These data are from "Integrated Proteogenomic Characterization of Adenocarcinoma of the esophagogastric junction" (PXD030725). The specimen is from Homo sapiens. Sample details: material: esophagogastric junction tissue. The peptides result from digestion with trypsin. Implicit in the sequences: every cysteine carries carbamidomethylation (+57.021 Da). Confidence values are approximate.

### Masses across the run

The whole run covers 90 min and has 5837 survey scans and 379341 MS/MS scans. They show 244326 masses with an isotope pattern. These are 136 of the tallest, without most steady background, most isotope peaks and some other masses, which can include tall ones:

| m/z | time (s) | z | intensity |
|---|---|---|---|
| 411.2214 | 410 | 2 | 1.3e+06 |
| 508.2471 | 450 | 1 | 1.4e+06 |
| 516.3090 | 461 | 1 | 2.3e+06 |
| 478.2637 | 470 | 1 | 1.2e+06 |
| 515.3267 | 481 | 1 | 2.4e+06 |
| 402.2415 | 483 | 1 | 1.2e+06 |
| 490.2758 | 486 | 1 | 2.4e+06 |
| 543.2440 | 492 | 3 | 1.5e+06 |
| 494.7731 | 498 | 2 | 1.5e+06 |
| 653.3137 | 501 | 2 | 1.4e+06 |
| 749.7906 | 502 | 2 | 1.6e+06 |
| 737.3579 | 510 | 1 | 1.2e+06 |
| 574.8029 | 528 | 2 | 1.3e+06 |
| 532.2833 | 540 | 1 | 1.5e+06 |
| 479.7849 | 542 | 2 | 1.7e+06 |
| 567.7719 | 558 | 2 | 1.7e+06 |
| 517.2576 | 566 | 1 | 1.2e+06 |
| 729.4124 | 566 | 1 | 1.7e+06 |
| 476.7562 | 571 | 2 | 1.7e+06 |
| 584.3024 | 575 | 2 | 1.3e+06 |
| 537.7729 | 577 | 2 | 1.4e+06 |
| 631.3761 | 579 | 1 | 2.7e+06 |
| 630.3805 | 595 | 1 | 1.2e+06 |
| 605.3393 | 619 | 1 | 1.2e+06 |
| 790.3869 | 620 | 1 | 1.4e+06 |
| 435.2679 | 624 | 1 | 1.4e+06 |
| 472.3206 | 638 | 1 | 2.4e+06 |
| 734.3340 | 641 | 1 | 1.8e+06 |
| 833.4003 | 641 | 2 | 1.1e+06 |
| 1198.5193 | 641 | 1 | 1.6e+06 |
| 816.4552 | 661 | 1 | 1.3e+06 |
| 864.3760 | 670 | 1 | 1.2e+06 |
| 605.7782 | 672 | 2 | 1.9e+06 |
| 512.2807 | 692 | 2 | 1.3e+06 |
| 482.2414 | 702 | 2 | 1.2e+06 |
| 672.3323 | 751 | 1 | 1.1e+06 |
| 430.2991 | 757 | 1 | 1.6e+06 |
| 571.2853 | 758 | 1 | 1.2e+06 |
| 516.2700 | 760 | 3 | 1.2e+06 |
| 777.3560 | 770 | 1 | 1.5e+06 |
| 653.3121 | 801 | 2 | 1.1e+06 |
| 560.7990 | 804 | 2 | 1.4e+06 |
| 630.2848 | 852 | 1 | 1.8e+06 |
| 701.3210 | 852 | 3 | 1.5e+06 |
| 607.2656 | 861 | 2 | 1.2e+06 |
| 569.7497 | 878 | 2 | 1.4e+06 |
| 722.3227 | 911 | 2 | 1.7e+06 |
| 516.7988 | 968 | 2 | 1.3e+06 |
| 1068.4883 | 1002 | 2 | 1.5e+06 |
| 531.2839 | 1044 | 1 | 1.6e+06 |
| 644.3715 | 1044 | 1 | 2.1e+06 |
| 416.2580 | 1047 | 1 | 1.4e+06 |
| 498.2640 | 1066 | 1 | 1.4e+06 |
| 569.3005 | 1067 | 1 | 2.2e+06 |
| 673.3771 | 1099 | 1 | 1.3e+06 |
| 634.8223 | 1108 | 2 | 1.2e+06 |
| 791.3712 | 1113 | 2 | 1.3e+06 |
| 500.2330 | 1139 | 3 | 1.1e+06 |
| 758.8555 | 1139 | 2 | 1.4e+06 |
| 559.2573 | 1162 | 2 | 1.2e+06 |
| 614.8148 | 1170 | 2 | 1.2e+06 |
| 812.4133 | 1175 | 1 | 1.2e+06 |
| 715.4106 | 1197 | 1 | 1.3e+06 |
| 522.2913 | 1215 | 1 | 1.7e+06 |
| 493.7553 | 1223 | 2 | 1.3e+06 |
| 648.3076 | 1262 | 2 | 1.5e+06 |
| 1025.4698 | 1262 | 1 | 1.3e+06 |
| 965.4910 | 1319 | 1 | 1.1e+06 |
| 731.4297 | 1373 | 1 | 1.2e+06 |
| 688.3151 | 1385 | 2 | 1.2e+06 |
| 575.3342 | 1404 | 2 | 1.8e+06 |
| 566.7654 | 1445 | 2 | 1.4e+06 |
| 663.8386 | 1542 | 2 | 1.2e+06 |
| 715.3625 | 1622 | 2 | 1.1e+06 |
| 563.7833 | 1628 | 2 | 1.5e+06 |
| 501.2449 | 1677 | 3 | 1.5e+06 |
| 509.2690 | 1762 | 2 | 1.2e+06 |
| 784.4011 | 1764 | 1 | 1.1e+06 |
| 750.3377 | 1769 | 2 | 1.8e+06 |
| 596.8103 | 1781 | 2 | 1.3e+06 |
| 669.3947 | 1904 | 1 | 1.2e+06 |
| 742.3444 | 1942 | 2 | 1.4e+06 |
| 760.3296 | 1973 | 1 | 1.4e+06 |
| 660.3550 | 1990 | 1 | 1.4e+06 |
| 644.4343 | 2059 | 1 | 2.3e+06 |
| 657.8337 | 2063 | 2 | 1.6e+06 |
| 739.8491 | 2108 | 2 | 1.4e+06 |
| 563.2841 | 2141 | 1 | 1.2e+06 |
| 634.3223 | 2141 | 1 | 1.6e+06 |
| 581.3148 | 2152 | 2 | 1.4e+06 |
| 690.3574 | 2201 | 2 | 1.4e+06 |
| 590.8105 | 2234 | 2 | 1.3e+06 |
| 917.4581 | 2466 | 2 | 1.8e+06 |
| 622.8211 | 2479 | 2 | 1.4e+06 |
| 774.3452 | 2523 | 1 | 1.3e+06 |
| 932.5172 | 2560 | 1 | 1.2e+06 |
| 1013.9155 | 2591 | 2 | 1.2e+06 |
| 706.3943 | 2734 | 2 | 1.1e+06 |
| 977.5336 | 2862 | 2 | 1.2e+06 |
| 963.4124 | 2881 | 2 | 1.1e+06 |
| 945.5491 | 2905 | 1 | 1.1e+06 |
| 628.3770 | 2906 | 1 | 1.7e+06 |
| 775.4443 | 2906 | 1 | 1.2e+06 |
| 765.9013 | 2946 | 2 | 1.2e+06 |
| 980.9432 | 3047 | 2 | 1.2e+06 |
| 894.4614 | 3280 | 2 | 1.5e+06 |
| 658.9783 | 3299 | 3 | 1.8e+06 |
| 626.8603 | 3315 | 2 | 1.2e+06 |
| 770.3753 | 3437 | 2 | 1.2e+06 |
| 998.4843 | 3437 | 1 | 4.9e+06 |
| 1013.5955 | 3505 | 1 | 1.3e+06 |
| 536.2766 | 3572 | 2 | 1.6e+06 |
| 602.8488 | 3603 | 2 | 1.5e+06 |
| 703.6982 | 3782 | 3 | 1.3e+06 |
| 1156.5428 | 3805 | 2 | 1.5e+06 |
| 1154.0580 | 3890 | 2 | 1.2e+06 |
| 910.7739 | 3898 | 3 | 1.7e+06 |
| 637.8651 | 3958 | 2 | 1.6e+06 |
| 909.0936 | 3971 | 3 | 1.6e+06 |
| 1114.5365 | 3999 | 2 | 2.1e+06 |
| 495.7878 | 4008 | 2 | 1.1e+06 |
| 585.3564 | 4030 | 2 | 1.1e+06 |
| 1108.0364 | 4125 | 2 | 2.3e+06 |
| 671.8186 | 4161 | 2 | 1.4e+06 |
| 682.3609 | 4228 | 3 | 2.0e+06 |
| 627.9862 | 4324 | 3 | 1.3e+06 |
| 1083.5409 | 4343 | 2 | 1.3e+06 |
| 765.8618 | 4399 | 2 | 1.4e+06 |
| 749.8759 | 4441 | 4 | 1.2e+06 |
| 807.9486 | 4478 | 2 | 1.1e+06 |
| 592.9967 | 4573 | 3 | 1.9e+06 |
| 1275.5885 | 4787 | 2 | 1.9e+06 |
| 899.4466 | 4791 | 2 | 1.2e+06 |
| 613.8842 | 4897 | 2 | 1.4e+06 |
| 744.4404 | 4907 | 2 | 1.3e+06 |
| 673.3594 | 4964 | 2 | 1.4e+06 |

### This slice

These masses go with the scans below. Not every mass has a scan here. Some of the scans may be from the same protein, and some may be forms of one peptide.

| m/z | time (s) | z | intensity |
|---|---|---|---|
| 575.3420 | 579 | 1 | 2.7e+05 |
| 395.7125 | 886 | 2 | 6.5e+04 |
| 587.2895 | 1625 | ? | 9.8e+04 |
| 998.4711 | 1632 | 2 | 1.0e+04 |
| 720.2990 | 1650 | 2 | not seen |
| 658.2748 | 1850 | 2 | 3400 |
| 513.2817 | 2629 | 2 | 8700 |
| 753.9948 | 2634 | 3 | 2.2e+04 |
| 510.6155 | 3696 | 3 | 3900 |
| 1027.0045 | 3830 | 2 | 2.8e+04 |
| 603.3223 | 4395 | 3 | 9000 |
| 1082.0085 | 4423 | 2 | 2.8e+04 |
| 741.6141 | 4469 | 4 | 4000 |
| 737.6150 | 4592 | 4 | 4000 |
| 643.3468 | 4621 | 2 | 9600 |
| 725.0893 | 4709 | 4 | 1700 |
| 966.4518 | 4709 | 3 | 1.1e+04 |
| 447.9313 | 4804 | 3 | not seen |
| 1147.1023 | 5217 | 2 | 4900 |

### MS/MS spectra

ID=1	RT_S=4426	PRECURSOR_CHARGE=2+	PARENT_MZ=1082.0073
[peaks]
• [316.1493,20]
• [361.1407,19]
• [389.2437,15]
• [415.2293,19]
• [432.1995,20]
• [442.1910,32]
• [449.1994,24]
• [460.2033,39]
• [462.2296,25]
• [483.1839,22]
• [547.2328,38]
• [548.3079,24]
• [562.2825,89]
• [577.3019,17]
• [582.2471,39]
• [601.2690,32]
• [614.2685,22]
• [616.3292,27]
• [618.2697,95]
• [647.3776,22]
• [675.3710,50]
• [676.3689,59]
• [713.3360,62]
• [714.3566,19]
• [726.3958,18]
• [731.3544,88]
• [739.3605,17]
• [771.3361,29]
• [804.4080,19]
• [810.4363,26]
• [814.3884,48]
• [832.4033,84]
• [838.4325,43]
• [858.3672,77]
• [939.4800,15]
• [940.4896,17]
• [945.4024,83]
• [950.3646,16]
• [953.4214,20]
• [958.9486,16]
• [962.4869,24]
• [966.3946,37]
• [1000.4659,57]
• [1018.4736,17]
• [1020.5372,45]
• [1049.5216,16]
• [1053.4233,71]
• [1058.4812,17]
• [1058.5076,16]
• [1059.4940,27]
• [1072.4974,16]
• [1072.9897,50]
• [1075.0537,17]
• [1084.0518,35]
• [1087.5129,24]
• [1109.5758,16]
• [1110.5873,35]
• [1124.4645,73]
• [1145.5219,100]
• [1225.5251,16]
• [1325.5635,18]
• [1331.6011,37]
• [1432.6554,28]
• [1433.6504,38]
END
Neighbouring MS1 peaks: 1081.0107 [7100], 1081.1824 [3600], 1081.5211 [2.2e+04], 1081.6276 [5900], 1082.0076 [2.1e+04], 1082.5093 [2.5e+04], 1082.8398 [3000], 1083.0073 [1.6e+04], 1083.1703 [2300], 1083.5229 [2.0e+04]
Interpretation: DSGTVSALTWSLSSYTCATR
Est. probability: 99%
What each peak is: 361.14 (b4), 442.19 (b5-18), 460.20 (b5), 547.23 (b6), 618.27 (b7), 713.34 (b8-18), 731.35 (b8), 771.34 (y6), 804.41 (a9), 814.39 (b9-18), 832.40 (b9), 858.37 (y7), 945.40 (y8), 1000.47 (b10-18), 1018.47 (b10), 1058.48 (y9), 1072.99 (precursor-18(2+)), 1087.51 (b11-18), 1145.52 (y10), 1331.60 (y11), 1432.66 (y12), 1433.65 (y12+i)
Probably co-isolated: VFSDIIYTVASCTENEASR, 2+, precursor 1081.51. Ions: 449.20 (b4), 462.23 (y4), 562.28 (b5), 675.37 (b6), 838.43 (b7), 939.48 (b8), 966.39 (y8), 1053.42 (y9), 1109.58 (b10), 1124.46 (y10)

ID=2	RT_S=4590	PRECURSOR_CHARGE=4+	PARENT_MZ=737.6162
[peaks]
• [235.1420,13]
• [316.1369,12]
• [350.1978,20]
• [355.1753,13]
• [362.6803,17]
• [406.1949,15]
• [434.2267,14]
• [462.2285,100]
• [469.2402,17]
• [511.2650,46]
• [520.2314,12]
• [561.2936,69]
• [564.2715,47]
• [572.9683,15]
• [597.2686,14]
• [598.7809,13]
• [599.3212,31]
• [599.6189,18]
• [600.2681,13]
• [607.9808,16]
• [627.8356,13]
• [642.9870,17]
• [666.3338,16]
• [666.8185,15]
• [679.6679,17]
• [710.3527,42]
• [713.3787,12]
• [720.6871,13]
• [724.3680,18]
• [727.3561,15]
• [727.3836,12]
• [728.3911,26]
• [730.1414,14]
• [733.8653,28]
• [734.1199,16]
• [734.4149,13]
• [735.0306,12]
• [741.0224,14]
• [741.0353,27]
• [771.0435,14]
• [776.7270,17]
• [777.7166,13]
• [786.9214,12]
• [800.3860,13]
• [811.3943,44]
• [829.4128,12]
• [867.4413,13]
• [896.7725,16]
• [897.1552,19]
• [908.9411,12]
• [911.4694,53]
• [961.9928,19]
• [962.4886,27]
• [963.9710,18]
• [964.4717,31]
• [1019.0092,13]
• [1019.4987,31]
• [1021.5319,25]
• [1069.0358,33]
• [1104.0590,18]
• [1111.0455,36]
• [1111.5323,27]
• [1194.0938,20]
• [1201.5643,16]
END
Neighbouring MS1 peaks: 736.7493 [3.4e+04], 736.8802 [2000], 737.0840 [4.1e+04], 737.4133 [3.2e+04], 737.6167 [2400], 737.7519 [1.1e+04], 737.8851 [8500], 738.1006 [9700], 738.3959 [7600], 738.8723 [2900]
Interpretation: MKPEIQPSDTSYLWHIPLSYVTEGR
Est. probability: 90%
What each peak is: 362.68 (y6(2+)), 406.19 (y7(2+)), 462.23 (y4), 511.27 (y9(2+)), 561.29 (y5), 564.27 (b10(2+)), 598.78 (b11-18(2+)), 599.32 (b5), 627.84 (y11-17(2+)), 642.99 (b16(3+)), 679.67 (y17(3+)), 710.35 (b6-17), 724.37 (y6), 727.38 (b6), 741.04 (y19(3+)), 811.39 (y7), 829.41 (b21(3+)), 867.44 (y14(2+)), 896.77 (y23(3+)), 911.47 (b8), 963.97 (b16(2+)), 964.47 (b16(2+)+i), 1019.01 (y17(2+)), 1021.53 (y9), 1069.04 (b18(2+)), 1104.06 (b19-17(2+)), 1111.05 (y19(2+)), 1194.09 (b20(2+))

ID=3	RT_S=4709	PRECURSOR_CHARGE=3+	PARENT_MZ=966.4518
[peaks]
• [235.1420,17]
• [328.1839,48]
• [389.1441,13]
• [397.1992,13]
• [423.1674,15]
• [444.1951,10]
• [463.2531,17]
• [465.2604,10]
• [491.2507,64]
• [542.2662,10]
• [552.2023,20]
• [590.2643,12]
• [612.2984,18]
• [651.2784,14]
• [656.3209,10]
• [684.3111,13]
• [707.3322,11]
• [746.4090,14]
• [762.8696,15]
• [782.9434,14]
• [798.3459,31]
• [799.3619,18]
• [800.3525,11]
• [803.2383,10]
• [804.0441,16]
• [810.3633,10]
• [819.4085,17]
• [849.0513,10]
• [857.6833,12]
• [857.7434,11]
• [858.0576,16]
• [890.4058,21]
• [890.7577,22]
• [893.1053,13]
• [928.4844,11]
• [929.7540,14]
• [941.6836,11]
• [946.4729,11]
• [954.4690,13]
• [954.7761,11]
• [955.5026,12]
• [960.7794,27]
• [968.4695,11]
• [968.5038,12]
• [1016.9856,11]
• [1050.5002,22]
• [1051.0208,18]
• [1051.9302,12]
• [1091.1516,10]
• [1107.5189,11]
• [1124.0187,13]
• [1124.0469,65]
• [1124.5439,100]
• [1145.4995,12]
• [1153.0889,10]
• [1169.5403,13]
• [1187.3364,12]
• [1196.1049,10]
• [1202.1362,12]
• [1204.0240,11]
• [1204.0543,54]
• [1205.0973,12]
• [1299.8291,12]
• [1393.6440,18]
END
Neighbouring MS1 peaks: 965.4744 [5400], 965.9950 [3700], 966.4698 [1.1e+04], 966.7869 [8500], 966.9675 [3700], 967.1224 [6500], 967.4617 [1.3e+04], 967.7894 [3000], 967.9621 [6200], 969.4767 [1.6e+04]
Interpretation: LDVYCFEAFDLLTSHHMLTAQEEK
Est. probability: 90%
What each peak is: 328.18 (b3), 423.17 (int. VYC), 463.25 (a4), 491.25 (b4), 612.30 (y10(2+)), 651.28 (b5), 762.87 (y13(2+)), 798.35 (b6), 819.41 (y14(2+)), 960.78 (precursor-17(3+)), 1050.50 (y18(2+)), 1124.05 (y19(2+)), 1124.54 (y19(2+)+i), 1145.50 (b9), 1204.05 (y20(2+)), 1393.64 (y12-18)

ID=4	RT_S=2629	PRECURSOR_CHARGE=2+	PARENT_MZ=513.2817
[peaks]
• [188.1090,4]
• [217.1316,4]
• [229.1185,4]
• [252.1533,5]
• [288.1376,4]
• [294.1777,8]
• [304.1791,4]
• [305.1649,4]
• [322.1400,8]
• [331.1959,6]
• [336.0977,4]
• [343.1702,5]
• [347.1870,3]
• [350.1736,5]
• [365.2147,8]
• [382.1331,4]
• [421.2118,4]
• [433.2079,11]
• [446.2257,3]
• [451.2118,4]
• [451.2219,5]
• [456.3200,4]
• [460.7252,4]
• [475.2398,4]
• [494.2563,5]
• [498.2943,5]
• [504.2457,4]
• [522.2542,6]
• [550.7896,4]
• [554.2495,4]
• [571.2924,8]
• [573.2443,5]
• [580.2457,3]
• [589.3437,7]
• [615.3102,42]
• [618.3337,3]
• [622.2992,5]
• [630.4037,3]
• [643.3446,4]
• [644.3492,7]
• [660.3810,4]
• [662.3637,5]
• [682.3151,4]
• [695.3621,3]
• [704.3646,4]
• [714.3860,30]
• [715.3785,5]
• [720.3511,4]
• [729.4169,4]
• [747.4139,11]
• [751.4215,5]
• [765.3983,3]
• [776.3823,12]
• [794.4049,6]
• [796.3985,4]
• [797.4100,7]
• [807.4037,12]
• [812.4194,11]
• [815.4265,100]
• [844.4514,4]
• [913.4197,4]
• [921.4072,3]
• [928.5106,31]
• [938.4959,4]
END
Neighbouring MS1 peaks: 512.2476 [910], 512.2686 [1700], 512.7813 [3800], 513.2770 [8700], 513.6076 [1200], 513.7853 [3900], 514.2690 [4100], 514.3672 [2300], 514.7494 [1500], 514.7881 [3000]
Interpretation: PITVSYAFK
Est. probability: 99%
What each peak is: 294.18 (y2), 322.14 (int. SYA), 365.21 (y3), 498.29 (b5), 615.31 (y5), 643.34 (b6-18), 714.39 (y6), 797.41 (y7-18), 815.43 (y7), 928.51 (y8)

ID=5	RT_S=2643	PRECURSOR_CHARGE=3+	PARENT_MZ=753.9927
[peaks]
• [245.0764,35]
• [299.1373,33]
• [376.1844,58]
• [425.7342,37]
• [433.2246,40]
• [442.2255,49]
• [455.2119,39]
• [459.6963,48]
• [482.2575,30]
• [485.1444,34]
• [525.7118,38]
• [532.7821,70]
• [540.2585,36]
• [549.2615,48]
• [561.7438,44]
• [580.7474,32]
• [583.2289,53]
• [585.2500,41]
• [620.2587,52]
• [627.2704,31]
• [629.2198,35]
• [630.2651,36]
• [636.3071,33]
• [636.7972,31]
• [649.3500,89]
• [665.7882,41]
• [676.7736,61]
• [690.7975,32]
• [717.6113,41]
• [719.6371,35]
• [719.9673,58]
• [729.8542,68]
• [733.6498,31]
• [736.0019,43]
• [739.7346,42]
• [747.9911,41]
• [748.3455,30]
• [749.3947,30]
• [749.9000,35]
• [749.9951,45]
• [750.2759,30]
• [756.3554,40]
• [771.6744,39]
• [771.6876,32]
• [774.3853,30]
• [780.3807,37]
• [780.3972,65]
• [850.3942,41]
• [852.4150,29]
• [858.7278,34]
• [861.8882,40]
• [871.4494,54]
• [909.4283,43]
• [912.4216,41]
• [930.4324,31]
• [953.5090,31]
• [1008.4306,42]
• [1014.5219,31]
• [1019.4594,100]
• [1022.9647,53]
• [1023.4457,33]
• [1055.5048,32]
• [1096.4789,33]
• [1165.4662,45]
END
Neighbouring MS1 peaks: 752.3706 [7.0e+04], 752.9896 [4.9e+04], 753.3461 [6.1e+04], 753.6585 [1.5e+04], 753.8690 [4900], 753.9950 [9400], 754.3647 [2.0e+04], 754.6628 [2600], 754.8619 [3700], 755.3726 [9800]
Interpretation: DESGFKDPSSDWEMSQSSIK
Est. probability: 90%
What each peak is: 245.08 (b2), 455.21 (y8(2+)), 583.23 (b11(2+)), 649.35 (y6), 747.99 (precursor-18(3+)), 780.40 (y7), 909.43 (y8), 1165.47 (b11)

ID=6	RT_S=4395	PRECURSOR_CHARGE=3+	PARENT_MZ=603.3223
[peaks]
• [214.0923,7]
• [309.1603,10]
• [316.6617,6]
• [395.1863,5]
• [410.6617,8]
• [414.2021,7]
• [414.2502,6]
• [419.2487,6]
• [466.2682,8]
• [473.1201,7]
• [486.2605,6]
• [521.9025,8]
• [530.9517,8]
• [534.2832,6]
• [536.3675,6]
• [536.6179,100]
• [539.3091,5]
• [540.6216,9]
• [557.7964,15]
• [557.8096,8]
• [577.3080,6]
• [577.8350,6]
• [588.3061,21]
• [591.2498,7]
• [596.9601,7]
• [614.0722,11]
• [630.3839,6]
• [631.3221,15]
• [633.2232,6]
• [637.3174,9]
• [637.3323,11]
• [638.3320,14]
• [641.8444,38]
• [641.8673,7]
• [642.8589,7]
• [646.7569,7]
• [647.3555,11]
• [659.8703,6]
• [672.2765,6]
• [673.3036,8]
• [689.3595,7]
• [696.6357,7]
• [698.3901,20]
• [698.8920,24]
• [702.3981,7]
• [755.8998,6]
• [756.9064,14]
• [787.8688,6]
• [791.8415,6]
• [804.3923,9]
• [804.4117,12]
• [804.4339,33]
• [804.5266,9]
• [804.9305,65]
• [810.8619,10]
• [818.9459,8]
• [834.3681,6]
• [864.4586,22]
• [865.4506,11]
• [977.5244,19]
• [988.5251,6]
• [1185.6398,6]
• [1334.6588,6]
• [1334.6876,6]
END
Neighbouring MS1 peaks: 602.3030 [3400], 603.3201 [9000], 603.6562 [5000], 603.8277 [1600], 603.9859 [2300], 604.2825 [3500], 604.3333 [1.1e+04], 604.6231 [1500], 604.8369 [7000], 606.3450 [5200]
Interpretation: SLPDIPAHLNIFSEVR
Est. probability: 99%
What each peak is: 395.19 (b4-18), 557.81 (y9(2+)), 631.32 (int. PDIPAH), 637.33 (y5), 641.84 (y11(2+)), 659.87 (b12(2+)), 698.39 (y12(2+)), 698.89 (y12(2+)+i), 755.90 (y13(2+)), 804.43 (y14(2+)), 864.46 (y7), 977.52 (y8), 1185.64 (y10)

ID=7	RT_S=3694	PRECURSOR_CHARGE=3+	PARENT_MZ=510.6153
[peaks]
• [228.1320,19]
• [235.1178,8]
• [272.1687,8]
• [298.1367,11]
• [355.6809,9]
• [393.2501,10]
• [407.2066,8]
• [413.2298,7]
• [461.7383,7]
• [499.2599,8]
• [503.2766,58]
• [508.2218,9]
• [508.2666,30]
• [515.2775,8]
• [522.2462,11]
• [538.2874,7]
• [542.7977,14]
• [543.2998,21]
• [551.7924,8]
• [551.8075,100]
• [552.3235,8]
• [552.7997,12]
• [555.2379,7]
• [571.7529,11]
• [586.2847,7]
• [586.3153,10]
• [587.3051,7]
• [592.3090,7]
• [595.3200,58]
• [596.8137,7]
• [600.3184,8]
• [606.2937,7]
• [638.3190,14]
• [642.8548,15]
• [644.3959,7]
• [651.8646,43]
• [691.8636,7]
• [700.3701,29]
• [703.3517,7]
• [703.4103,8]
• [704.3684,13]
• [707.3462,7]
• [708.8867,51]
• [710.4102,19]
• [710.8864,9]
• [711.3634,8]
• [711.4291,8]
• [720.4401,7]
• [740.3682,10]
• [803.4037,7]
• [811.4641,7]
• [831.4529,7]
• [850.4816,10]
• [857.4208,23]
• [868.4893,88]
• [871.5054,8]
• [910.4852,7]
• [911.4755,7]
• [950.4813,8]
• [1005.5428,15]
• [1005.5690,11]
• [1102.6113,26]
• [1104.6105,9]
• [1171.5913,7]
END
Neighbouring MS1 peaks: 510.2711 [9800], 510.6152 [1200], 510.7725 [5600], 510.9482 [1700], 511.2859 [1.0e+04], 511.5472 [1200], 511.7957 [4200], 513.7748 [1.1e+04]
Interpretation: LNLSPHGTFLGFVK
Est. probability: 99%
What each peak is: 228.13 (b2), 235.12 (int. PH), 393.25 (y3), 503.28 (y9(2+)), 508.27 (b5-17), 542.80 (y10-18(2+)), 543.30 (y10-17(2+)), 551.81 (y10(2+)), 586.32 (y11-18(2+)), 595.32 (y11(2+)), 642.85 (y12-18(2+)), 651.86 (y12(2+)), 700.37 (y13-17(2+)), 708.89 (y13(2+)), 710.41 (y6), 803.40 (b8-17), 811.46 (y7), 850.48 (y8-18), 868.49 (y8), 950.48 (b9-17), 1005.54 (y9), 1102.61 (y10)

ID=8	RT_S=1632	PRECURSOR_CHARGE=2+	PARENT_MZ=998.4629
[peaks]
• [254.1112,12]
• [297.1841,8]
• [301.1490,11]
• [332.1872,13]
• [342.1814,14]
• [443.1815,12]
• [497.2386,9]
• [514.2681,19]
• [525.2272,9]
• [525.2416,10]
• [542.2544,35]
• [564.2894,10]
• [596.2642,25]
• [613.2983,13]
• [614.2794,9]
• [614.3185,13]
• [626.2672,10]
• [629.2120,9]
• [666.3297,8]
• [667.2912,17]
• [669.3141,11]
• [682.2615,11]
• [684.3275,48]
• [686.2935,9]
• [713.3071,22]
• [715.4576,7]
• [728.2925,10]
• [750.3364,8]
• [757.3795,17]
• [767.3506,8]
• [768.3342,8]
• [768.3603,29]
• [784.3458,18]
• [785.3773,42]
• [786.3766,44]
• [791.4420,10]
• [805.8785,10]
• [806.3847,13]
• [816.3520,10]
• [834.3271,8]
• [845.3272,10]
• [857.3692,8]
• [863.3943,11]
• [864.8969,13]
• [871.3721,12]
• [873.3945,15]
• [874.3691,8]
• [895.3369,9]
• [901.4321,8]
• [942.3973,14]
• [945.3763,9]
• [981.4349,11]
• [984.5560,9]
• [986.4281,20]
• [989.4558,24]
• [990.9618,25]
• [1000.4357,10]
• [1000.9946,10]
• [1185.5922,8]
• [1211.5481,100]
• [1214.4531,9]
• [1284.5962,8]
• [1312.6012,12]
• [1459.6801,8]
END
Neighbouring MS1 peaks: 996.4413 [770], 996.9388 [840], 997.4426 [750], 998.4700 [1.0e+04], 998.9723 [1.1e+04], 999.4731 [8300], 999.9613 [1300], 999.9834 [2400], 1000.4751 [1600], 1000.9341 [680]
Interpretation: GNVDGVAATPTAASASCQYR
Est. probability: 99%
What each peak is: 254.11 (b3-17), 301.15 (int. AASA), 443.18 (b5), 525.23 (b6-17), 542.25 (b6), 596.26 (b7-17), 613.30 (b7), 626.27 (y4), 666.33 (b8-18), 684.33 (b8), 713.31 (y5), 757.38 (a9), 768.36 (b9-17), 784.35 (y6), 785.38 (b9), 805.88 (y16(2+)), 806.38 (y16(2+)+i), 863.39 (y17(2+)), 871.37 (y7), 942.40 (y8), 989.46 (precursor-18(2+)), 1211.55 (y11), 1312.60 (y12)

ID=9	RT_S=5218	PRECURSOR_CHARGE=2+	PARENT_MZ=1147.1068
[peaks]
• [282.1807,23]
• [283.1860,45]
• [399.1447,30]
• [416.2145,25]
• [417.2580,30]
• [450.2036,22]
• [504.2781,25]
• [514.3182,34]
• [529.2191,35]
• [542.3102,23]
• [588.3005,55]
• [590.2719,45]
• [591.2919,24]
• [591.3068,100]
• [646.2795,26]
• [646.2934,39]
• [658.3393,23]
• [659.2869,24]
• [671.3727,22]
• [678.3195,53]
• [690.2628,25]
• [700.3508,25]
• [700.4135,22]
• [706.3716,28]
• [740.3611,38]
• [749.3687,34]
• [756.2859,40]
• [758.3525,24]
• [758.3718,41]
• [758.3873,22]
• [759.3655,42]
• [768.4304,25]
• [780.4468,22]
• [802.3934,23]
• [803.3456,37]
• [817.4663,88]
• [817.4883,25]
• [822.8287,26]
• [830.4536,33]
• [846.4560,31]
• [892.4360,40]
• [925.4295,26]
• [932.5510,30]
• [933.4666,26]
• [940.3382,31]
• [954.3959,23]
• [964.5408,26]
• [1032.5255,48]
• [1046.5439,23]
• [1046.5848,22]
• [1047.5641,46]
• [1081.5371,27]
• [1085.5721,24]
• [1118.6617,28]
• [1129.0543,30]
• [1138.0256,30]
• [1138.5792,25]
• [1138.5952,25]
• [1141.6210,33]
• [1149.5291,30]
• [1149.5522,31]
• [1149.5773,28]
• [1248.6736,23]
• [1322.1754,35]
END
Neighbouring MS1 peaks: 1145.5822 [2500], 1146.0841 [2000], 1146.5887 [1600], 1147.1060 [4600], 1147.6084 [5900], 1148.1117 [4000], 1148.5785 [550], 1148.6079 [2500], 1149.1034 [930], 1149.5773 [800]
Interpretation: VSLLEYNNIEGMILLSELSR
Est. probability: 75%
Other contenders: anything else (prob. 25%)
What each peak is: 282.18 (b3-18), 504.28 (y4), 514.32 (a5), 542.31 (b5), 591.31 (y5), 802.39 (b7-17), 817.49 (y7), 933.47 (b8), 1046.54 (b9), 1138.60 (precursor-17(2+))

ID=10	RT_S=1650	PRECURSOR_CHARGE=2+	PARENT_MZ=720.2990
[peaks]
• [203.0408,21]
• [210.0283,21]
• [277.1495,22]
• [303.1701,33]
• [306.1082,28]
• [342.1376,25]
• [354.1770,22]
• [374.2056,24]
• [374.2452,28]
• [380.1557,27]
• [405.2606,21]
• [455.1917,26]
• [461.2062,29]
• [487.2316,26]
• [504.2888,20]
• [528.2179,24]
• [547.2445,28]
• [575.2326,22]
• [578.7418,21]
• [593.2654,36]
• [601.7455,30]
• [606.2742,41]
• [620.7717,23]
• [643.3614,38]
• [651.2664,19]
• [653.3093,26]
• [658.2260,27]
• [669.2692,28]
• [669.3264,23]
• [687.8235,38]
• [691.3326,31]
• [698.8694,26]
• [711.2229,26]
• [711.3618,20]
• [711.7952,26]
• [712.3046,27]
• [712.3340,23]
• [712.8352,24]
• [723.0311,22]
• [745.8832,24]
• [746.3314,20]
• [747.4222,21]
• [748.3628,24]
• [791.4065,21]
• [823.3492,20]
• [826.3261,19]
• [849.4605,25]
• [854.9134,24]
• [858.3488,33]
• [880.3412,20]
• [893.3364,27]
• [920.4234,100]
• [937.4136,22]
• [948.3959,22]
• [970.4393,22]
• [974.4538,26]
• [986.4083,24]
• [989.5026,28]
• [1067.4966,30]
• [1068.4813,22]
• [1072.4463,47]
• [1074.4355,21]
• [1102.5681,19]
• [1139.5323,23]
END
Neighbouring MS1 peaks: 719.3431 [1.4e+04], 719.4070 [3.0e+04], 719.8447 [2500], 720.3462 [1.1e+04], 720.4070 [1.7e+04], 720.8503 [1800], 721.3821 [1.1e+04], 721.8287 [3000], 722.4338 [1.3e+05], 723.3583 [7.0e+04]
Interpretation: YGFSYTDESNEK
Est. probability: 60%
Other contenders: anything else (prob. 40%)
What each peak is: 455.19 (b4), 528.22 (y9-17(2+)), 601.75 (y10-17(2+)), 606.27 (y5), 711.80 (precursor-17(2+)), 1072.45 (y9)

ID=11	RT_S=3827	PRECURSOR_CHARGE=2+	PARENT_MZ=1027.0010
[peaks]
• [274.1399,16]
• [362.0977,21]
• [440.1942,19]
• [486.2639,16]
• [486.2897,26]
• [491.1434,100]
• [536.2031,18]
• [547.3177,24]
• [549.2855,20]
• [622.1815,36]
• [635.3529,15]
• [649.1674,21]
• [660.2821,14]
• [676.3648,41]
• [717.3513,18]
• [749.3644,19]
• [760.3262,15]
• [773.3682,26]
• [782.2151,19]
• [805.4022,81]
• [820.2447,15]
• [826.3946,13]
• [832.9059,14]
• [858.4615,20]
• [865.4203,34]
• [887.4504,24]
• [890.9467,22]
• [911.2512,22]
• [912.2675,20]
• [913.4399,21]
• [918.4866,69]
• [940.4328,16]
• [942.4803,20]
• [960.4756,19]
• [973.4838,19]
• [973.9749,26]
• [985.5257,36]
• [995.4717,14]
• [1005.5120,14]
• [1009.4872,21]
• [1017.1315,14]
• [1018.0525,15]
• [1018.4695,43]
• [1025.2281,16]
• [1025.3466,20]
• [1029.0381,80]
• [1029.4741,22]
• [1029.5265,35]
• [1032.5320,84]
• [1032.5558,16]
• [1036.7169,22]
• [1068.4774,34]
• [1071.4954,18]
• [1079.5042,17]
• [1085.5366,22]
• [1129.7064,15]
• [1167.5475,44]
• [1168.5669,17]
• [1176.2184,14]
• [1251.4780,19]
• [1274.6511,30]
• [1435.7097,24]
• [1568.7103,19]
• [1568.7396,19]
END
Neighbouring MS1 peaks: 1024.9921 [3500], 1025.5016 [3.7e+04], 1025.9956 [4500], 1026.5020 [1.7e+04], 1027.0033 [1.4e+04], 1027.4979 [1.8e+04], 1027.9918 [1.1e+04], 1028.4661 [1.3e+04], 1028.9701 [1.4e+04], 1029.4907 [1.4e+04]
Interpretation: SSVVLDDGLVQDEFSESVK
Est. probability: 90%
What each peak is: 274.14 (b3), 486.29 (b5), 549.29 (y5), 773.37 (b8), 940.43 (y8), 985.53 (b10), 1018.47 (precursor-17(2+)), 1068.48 (y9), 1167.55 (y10)

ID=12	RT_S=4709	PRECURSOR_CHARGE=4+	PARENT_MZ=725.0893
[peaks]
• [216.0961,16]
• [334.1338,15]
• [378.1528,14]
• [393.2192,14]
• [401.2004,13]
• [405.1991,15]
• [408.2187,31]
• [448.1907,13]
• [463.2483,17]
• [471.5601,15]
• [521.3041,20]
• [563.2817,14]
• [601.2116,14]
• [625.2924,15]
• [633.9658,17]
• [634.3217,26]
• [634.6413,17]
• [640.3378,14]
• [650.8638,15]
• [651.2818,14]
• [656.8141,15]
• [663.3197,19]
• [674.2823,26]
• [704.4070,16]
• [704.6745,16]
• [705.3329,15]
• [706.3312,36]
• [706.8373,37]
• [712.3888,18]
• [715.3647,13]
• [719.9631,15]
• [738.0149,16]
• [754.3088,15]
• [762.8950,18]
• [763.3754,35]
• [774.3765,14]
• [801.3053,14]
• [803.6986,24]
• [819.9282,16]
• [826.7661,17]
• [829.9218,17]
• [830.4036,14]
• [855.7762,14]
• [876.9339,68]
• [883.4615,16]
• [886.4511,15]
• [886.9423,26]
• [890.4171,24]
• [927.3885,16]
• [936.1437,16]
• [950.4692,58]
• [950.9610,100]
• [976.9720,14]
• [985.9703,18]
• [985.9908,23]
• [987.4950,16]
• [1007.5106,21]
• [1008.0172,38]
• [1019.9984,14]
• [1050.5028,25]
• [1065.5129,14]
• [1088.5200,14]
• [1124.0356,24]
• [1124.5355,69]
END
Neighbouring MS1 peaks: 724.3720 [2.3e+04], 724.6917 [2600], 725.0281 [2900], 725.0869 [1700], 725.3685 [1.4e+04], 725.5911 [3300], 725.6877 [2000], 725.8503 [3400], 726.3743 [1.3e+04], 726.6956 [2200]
Same neutral mass as scan 3, at another charge and at about the same time. Shared peaks include that scan's b5, y18(2+) and y19(2+).
Interpretation: LDVYCFEAFDLLTSHHMLTAQEEK
Est. probability: 90%
What each peak is: 401.20 (y7-17(2+)), 405.20 (y3), 651.28 (b5), 705.33 (y6), 706.33 (y12(2+)), 706.84 (y12(2+)+i), 876.93 (y15(2+)), 890.42 (y22(3+)), 927.39 (b7), 950.47 (y16(2+)), 976.97 (y17-18(2+)), 985.99 (y17(2+)), 1050.50 (y18(2+)), 1124.04 (y19(2+))

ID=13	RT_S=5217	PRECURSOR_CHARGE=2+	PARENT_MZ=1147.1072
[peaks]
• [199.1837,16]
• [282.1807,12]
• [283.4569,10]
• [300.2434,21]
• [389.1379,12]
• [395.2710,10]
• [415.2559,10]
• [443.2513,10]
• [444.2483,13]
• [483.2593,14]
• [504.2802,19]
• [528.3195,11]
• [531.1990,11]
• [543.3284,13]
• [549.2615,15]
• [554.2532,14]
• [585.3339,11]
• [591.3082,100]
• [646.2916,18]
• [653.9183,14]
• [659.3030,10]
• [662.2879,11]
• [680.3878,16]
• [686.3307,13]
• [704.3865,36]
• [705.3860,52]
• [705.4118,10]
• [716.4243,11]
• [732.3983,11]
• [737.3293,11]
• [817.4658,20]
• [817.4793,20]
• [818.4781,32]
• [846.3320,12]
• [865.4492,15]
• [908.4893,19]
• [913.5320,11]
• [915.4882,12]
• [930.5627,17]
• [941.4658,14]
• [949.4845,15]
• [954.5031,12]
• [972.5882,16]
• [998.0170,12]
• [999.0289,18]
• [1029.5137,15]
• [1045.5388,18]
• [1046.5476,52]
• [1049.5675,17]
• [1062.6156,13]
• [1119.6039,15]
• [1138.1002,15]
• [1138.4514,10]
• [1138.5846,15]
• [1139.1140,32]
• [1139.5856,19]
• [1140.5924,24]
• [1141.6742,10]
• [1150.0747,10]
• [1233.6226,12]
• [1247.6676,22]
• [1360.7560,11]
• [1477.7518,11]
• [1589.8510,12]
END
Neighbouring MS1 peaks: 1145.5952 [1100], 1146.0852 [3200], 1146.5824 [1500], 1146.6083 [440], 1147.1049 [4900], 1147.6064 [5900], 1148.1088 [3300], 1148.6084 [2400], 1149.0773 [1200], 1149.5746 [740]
Interpretation: VSLLEYNNIEGMILLSELSR
Est. probability: 90%
What each peak is: 282.18 (b3-18), 395.27 (b4-18), 443.25 (int. SLLE), 504.28 (y4), 591.31 (y5), 704.39 (y6), 705.39 (b6), 817.48 (y7), 913.53 (y8-17), 930.56 (y8), 1029.51 (b9-17), 1045.54 (y18-17(2+)), 1046.55 (b9), 1138.10 (precursor-18(2+)), 1138.58 (precursor-17(2+)), 1247.67 (y11), 1360.76 (y12), 1589.85 (b14)

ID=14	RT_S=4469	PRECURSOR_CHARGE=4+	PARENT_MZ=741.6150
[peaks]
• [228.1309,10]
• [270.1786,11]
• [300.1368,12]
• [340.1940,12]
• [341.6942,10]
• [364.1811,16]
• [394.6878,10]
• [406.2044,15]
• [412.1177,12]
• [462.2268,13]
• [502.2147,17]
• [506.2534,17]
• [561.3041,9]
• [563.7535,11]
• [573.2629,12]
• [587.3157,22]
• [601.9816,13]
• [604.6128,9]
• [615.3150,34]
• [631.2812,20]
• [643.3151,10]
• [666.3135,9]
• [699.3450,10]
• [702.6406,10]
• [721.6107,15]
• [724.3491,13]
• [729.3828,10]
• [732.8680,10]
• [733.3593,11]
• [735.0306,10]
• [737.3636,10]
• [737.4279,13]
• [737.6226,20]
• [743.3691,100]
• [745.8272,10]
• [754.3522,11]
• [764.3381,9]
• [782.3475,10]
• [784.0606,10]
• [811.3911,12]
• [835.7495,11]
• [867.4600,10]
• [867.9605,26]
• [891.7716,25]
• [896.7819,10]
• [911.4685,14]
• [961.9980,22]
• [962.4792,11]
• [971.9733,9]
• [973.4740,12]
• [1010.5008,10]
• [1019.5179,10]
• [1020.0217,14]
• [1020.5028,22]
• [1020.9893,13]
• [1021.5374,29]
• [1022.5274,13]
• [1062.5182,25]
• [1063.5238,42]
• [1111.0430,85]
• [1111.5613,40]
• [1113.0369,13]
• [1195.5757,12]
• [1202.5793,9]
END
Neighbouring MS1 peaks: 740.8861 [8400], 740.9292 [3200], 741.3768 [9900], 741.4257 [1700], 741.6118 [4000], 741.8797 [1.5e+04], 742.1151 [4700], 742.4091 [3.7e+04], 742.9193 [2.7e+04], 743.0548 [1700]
Against scan 2, this peptide measures about 16.00 Da heavier. Recurring here: scan 2's y4, y5, y7, y7(2+), y9, y14(2+), y19(2+) and y23(3+). Shifted by that mass, divided by the ion's charge: scan 2's b5 to 615.32, b6 to 743.37, b16(2+) to 971.97.
Interpretation: M(ox)KPEIQPSDTSYLWHIPLSYVTEGR
Est. probability: 75%
Other contenders: MKP(ox)EIQPSDTSYLWHIPLSYVTEGR (prob. 20%)
The fragments leave the site open.
What each peak is (best match): 406.20 (y7(2+)), 462.23 (y4), 561.30 (y5), 563.75 (b10-17(2+)), 615.32 (b5), 724.35 (y6), 729.38 (y12(2+)), 737.36 (precursor-17(4+)), 743.37 (b6), 811.39 (y7), 867.46 (y14(2+)), 896.78 (y23(3+)), 971.97 (b16(2+)), 1010.50 (y17-17(2+)), 1020.50 (b17(2+)), 1021.54 (y9), 1062.52 (y18(2+)), 1111.04 (y19(2+)), 1111.56 (b19-18(2+))

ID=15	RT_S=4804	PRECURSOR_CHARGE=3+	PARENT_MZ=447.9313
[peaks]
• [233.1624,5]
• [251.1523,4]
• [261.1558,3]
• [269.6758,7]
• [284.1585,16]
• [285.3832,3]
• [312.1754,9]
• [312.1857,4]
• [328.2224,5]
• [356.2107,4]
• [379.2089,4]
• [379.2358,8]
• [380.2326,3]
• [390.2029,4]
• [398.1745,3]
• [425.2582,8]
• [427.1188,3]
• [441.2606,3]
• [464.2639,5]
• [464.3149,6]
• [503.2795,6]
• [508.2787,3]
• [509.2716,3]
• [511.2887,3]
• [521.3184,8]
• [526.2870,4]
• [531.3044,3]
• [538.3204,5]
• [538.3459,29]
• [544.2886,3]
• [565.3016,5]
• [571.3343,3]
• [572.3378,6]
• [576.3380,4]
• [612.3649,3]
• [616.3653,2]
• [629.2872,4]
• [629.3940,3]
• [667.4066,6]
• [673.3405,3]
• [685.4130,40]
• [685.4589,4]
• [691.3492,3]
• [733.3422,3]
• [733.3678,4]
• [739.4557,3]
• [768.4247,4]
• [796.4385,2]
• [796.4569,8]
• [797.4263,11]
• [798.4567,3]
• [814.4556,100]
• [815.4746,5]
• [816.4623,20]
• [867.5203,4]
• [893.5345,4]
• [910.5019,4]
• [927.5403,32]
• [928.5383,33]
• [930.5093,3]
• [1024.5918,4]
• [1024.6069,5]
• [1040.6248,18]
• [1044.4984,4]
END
Interpretation: LSTLIEFLLHR
Est. probability: 99%
What each peak is: 269.68 (y4(2+)), 284.16 (b3-18), 312.18 (y2), 328.22 (int. TLI), 390.20 (int. IEF), 425.26 (y3), 521.32 (y4-17), 538.35 (y4), 571.33 (y9(2+)), 685.41 (y5), 796.44 (y6-18), 797.43 (y6-17), 814.46 (y6), 910.50 (y7-17), 927.54 (y7), 928.54 (y7+i), 1040.62 (y8)

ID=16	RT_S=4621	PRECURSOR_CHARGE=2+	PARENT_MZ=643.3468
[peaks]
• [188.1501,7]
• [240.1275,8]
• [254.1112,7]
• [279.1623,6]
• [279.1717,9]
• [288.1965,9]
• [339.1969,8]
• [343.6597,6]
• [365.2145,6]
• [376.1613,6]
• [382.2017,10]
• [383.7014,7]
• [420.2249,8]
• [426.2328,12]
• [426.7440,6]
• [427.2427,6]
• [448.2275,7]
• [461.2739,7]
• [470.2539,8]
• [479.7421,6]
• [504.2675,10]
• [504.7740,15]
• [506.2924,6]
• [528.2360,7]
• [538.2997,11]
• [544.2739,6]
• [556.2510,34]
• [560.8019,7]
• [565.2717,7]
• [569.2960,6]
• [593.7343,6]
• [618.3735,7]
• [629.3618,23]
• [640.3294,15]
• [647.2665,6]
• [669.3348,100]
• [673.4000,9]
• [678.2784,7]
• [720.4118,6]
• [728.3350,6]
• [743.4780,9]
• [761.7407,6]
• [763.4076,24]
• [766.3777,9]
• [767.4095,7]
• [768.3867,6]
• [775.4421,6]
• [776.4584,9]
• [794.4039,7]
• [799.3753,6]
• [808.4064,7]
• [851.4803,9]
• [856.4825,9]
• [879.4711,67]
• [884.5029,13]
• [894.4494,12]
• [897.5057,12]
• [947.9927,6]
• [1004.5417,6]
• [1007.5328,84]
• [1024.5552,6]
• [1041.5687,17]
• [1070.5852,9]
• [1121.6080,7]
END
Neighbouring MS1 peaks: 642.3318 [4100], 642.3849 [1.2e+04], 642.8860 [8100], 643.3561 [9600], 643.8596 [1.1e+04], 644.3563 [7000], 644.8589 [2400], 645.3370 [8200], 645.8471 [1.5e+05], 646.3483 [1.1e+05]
Interpretation: LMSSHLPIQIF
Est. probability: 99%
What each peak is: 279.17 (y2), 383.70 (b7(2+)), 504.27 (b9(2+)), 556.25 (b5), 560.80 (b10(2+)), 669.33 (b6), 766.38 (b7), 851.48 (a8), 879.47 (b8), 1007.53 (b9), 1024.56 (y9-17), 1041.57 (y9)

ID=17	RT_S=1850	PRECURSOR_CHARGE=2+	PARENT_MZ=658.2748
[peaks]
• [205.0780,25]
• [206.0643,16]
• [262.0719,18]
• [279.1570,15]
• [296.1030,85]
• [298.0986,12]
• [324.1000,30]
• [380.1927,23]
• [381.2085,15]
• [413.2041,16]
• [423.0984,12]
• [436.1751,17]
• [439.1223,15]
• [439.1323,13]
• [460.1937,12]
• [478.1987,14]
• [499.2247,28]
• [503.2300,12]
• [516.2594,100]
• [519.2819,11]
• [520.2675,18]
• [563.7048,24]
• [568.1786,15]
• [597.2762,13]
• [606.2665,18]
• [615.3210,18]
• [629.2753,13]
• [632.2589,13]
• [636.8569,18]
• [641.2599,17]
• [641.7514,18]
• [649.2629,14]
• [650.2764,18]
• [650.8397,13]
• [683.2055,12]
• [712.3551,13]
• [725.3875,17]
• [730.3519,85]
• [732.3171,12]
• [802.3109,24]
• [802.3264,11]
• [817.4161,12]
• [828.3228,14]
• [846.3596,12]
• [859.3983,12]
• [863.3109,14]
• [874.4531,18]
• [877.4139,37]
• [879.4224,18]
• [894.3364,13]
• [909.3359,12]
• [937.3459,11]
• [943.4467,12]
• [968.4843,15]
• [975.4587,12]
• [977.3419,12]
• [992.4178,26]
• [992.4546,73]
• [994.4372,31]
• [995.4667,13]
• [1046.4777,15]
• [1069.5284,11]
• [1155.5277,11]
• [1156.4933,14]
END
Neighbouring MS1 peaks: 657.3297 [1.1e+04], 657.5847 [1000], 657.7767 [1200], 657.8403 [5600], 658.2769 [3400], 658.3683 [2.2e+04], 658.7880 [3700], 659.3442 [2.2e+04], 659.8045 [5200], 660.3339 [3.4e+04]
Interpretation: CYDFDVHTMK
Est. probability: 99%
What each peak is: 296.10 (a2), 324.10 (b2), 439.13 (b3), 499.22 (y4-17), 516.26 (y4), 568.18 (b4-18), 615.32 (y5), 649.26 (precursor-18(2+)), 683.21 (b5-18), 712.36 (y6-18), 730.35 (y6), 859.40 (y7-18), 877.41 (y7), 937.35 (b7), 992.45 (y8), 1155.53 (y9)

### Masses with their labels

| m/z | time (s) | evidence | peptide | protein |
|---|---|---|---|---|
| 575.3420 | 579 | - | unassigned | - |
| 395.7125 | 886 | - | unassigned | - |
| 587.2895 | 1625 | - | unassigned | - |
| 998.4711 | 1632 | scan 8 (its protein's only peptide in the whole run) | GNVDGVAATPTAASASCQYR | ARV1 (rests on one peptide) |
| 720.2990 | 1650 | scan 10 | YGFSYTDESNEK (uncertain) | LNPEP, if the peptide is right |
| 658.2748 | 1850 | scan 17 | CYDFDVHTMK | CDC16 |
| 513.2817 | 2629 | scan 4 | PITVSYAFK | SF3B4 |
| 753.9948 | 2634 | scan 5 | DESGFKDPSSDWEMSQSSIK | CDC16 |
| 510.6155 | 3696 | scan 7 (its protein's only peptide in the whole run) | LNLSPHGTFLGFVK | TNFSF13 (or a close relative) (rests on one peptide) |
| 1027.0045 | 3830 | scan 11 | SSVVLDDGLVQDEFSESVK | LNPEP |
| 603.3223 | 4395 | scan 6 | SLPDIPAHLNIFSEVR | MED14 |
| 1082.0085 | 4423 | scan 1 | DSGTVSALTWSLSSYTCATR | SLC66A3 |
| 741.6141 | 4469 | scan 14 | M(ox)KPEIQPSDTSYLWHIPLSYVTEGR (site uncertain) | LNPEP |
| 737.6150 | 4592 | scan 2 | MKPEIQPSDTSYLWHIPLSYVTEGR | LNPEP |
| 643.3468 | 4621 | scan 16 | LMSSHLPIQIF | SULT2B1 |
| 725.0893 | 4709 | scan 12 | LDVYCFEAFDLLTSHHMLTAQEEK | CDC16 |
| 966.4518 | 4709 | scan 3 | LDVYCFEAFDLLTSHHMLTAQEEK | CDC16 |
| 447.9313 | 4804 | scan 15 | LSTLIEFLLHR | MED14 |
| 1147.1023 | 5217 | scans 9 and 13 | VSLLEYNNIEGMILLSELSR | EIF2S1 |

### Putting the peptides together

- Scans 2, 11 and 14: 2 peptides of Leucyl-cystinyl aminopeptidase (LNPEP, Q9UIQ6). These scans cover residues 335-353 and 639-663 of its 1025 residues. Scan 10 may belong here too.
- Scans 3, 5, 12 and 17: 3 peptides of Cell division cycle protein 16 homolog (CDC16, Q13042). These scans cover residues 110-129, 159-182 and 544-553 of its 620 residues.
- Scans 6 and 15: 2 peptides of Mediator of RNA polymerase II transcription subunit 14 (MED14, O60244). These scans cover residues 51-61 and 786-801 of its 1454 residues.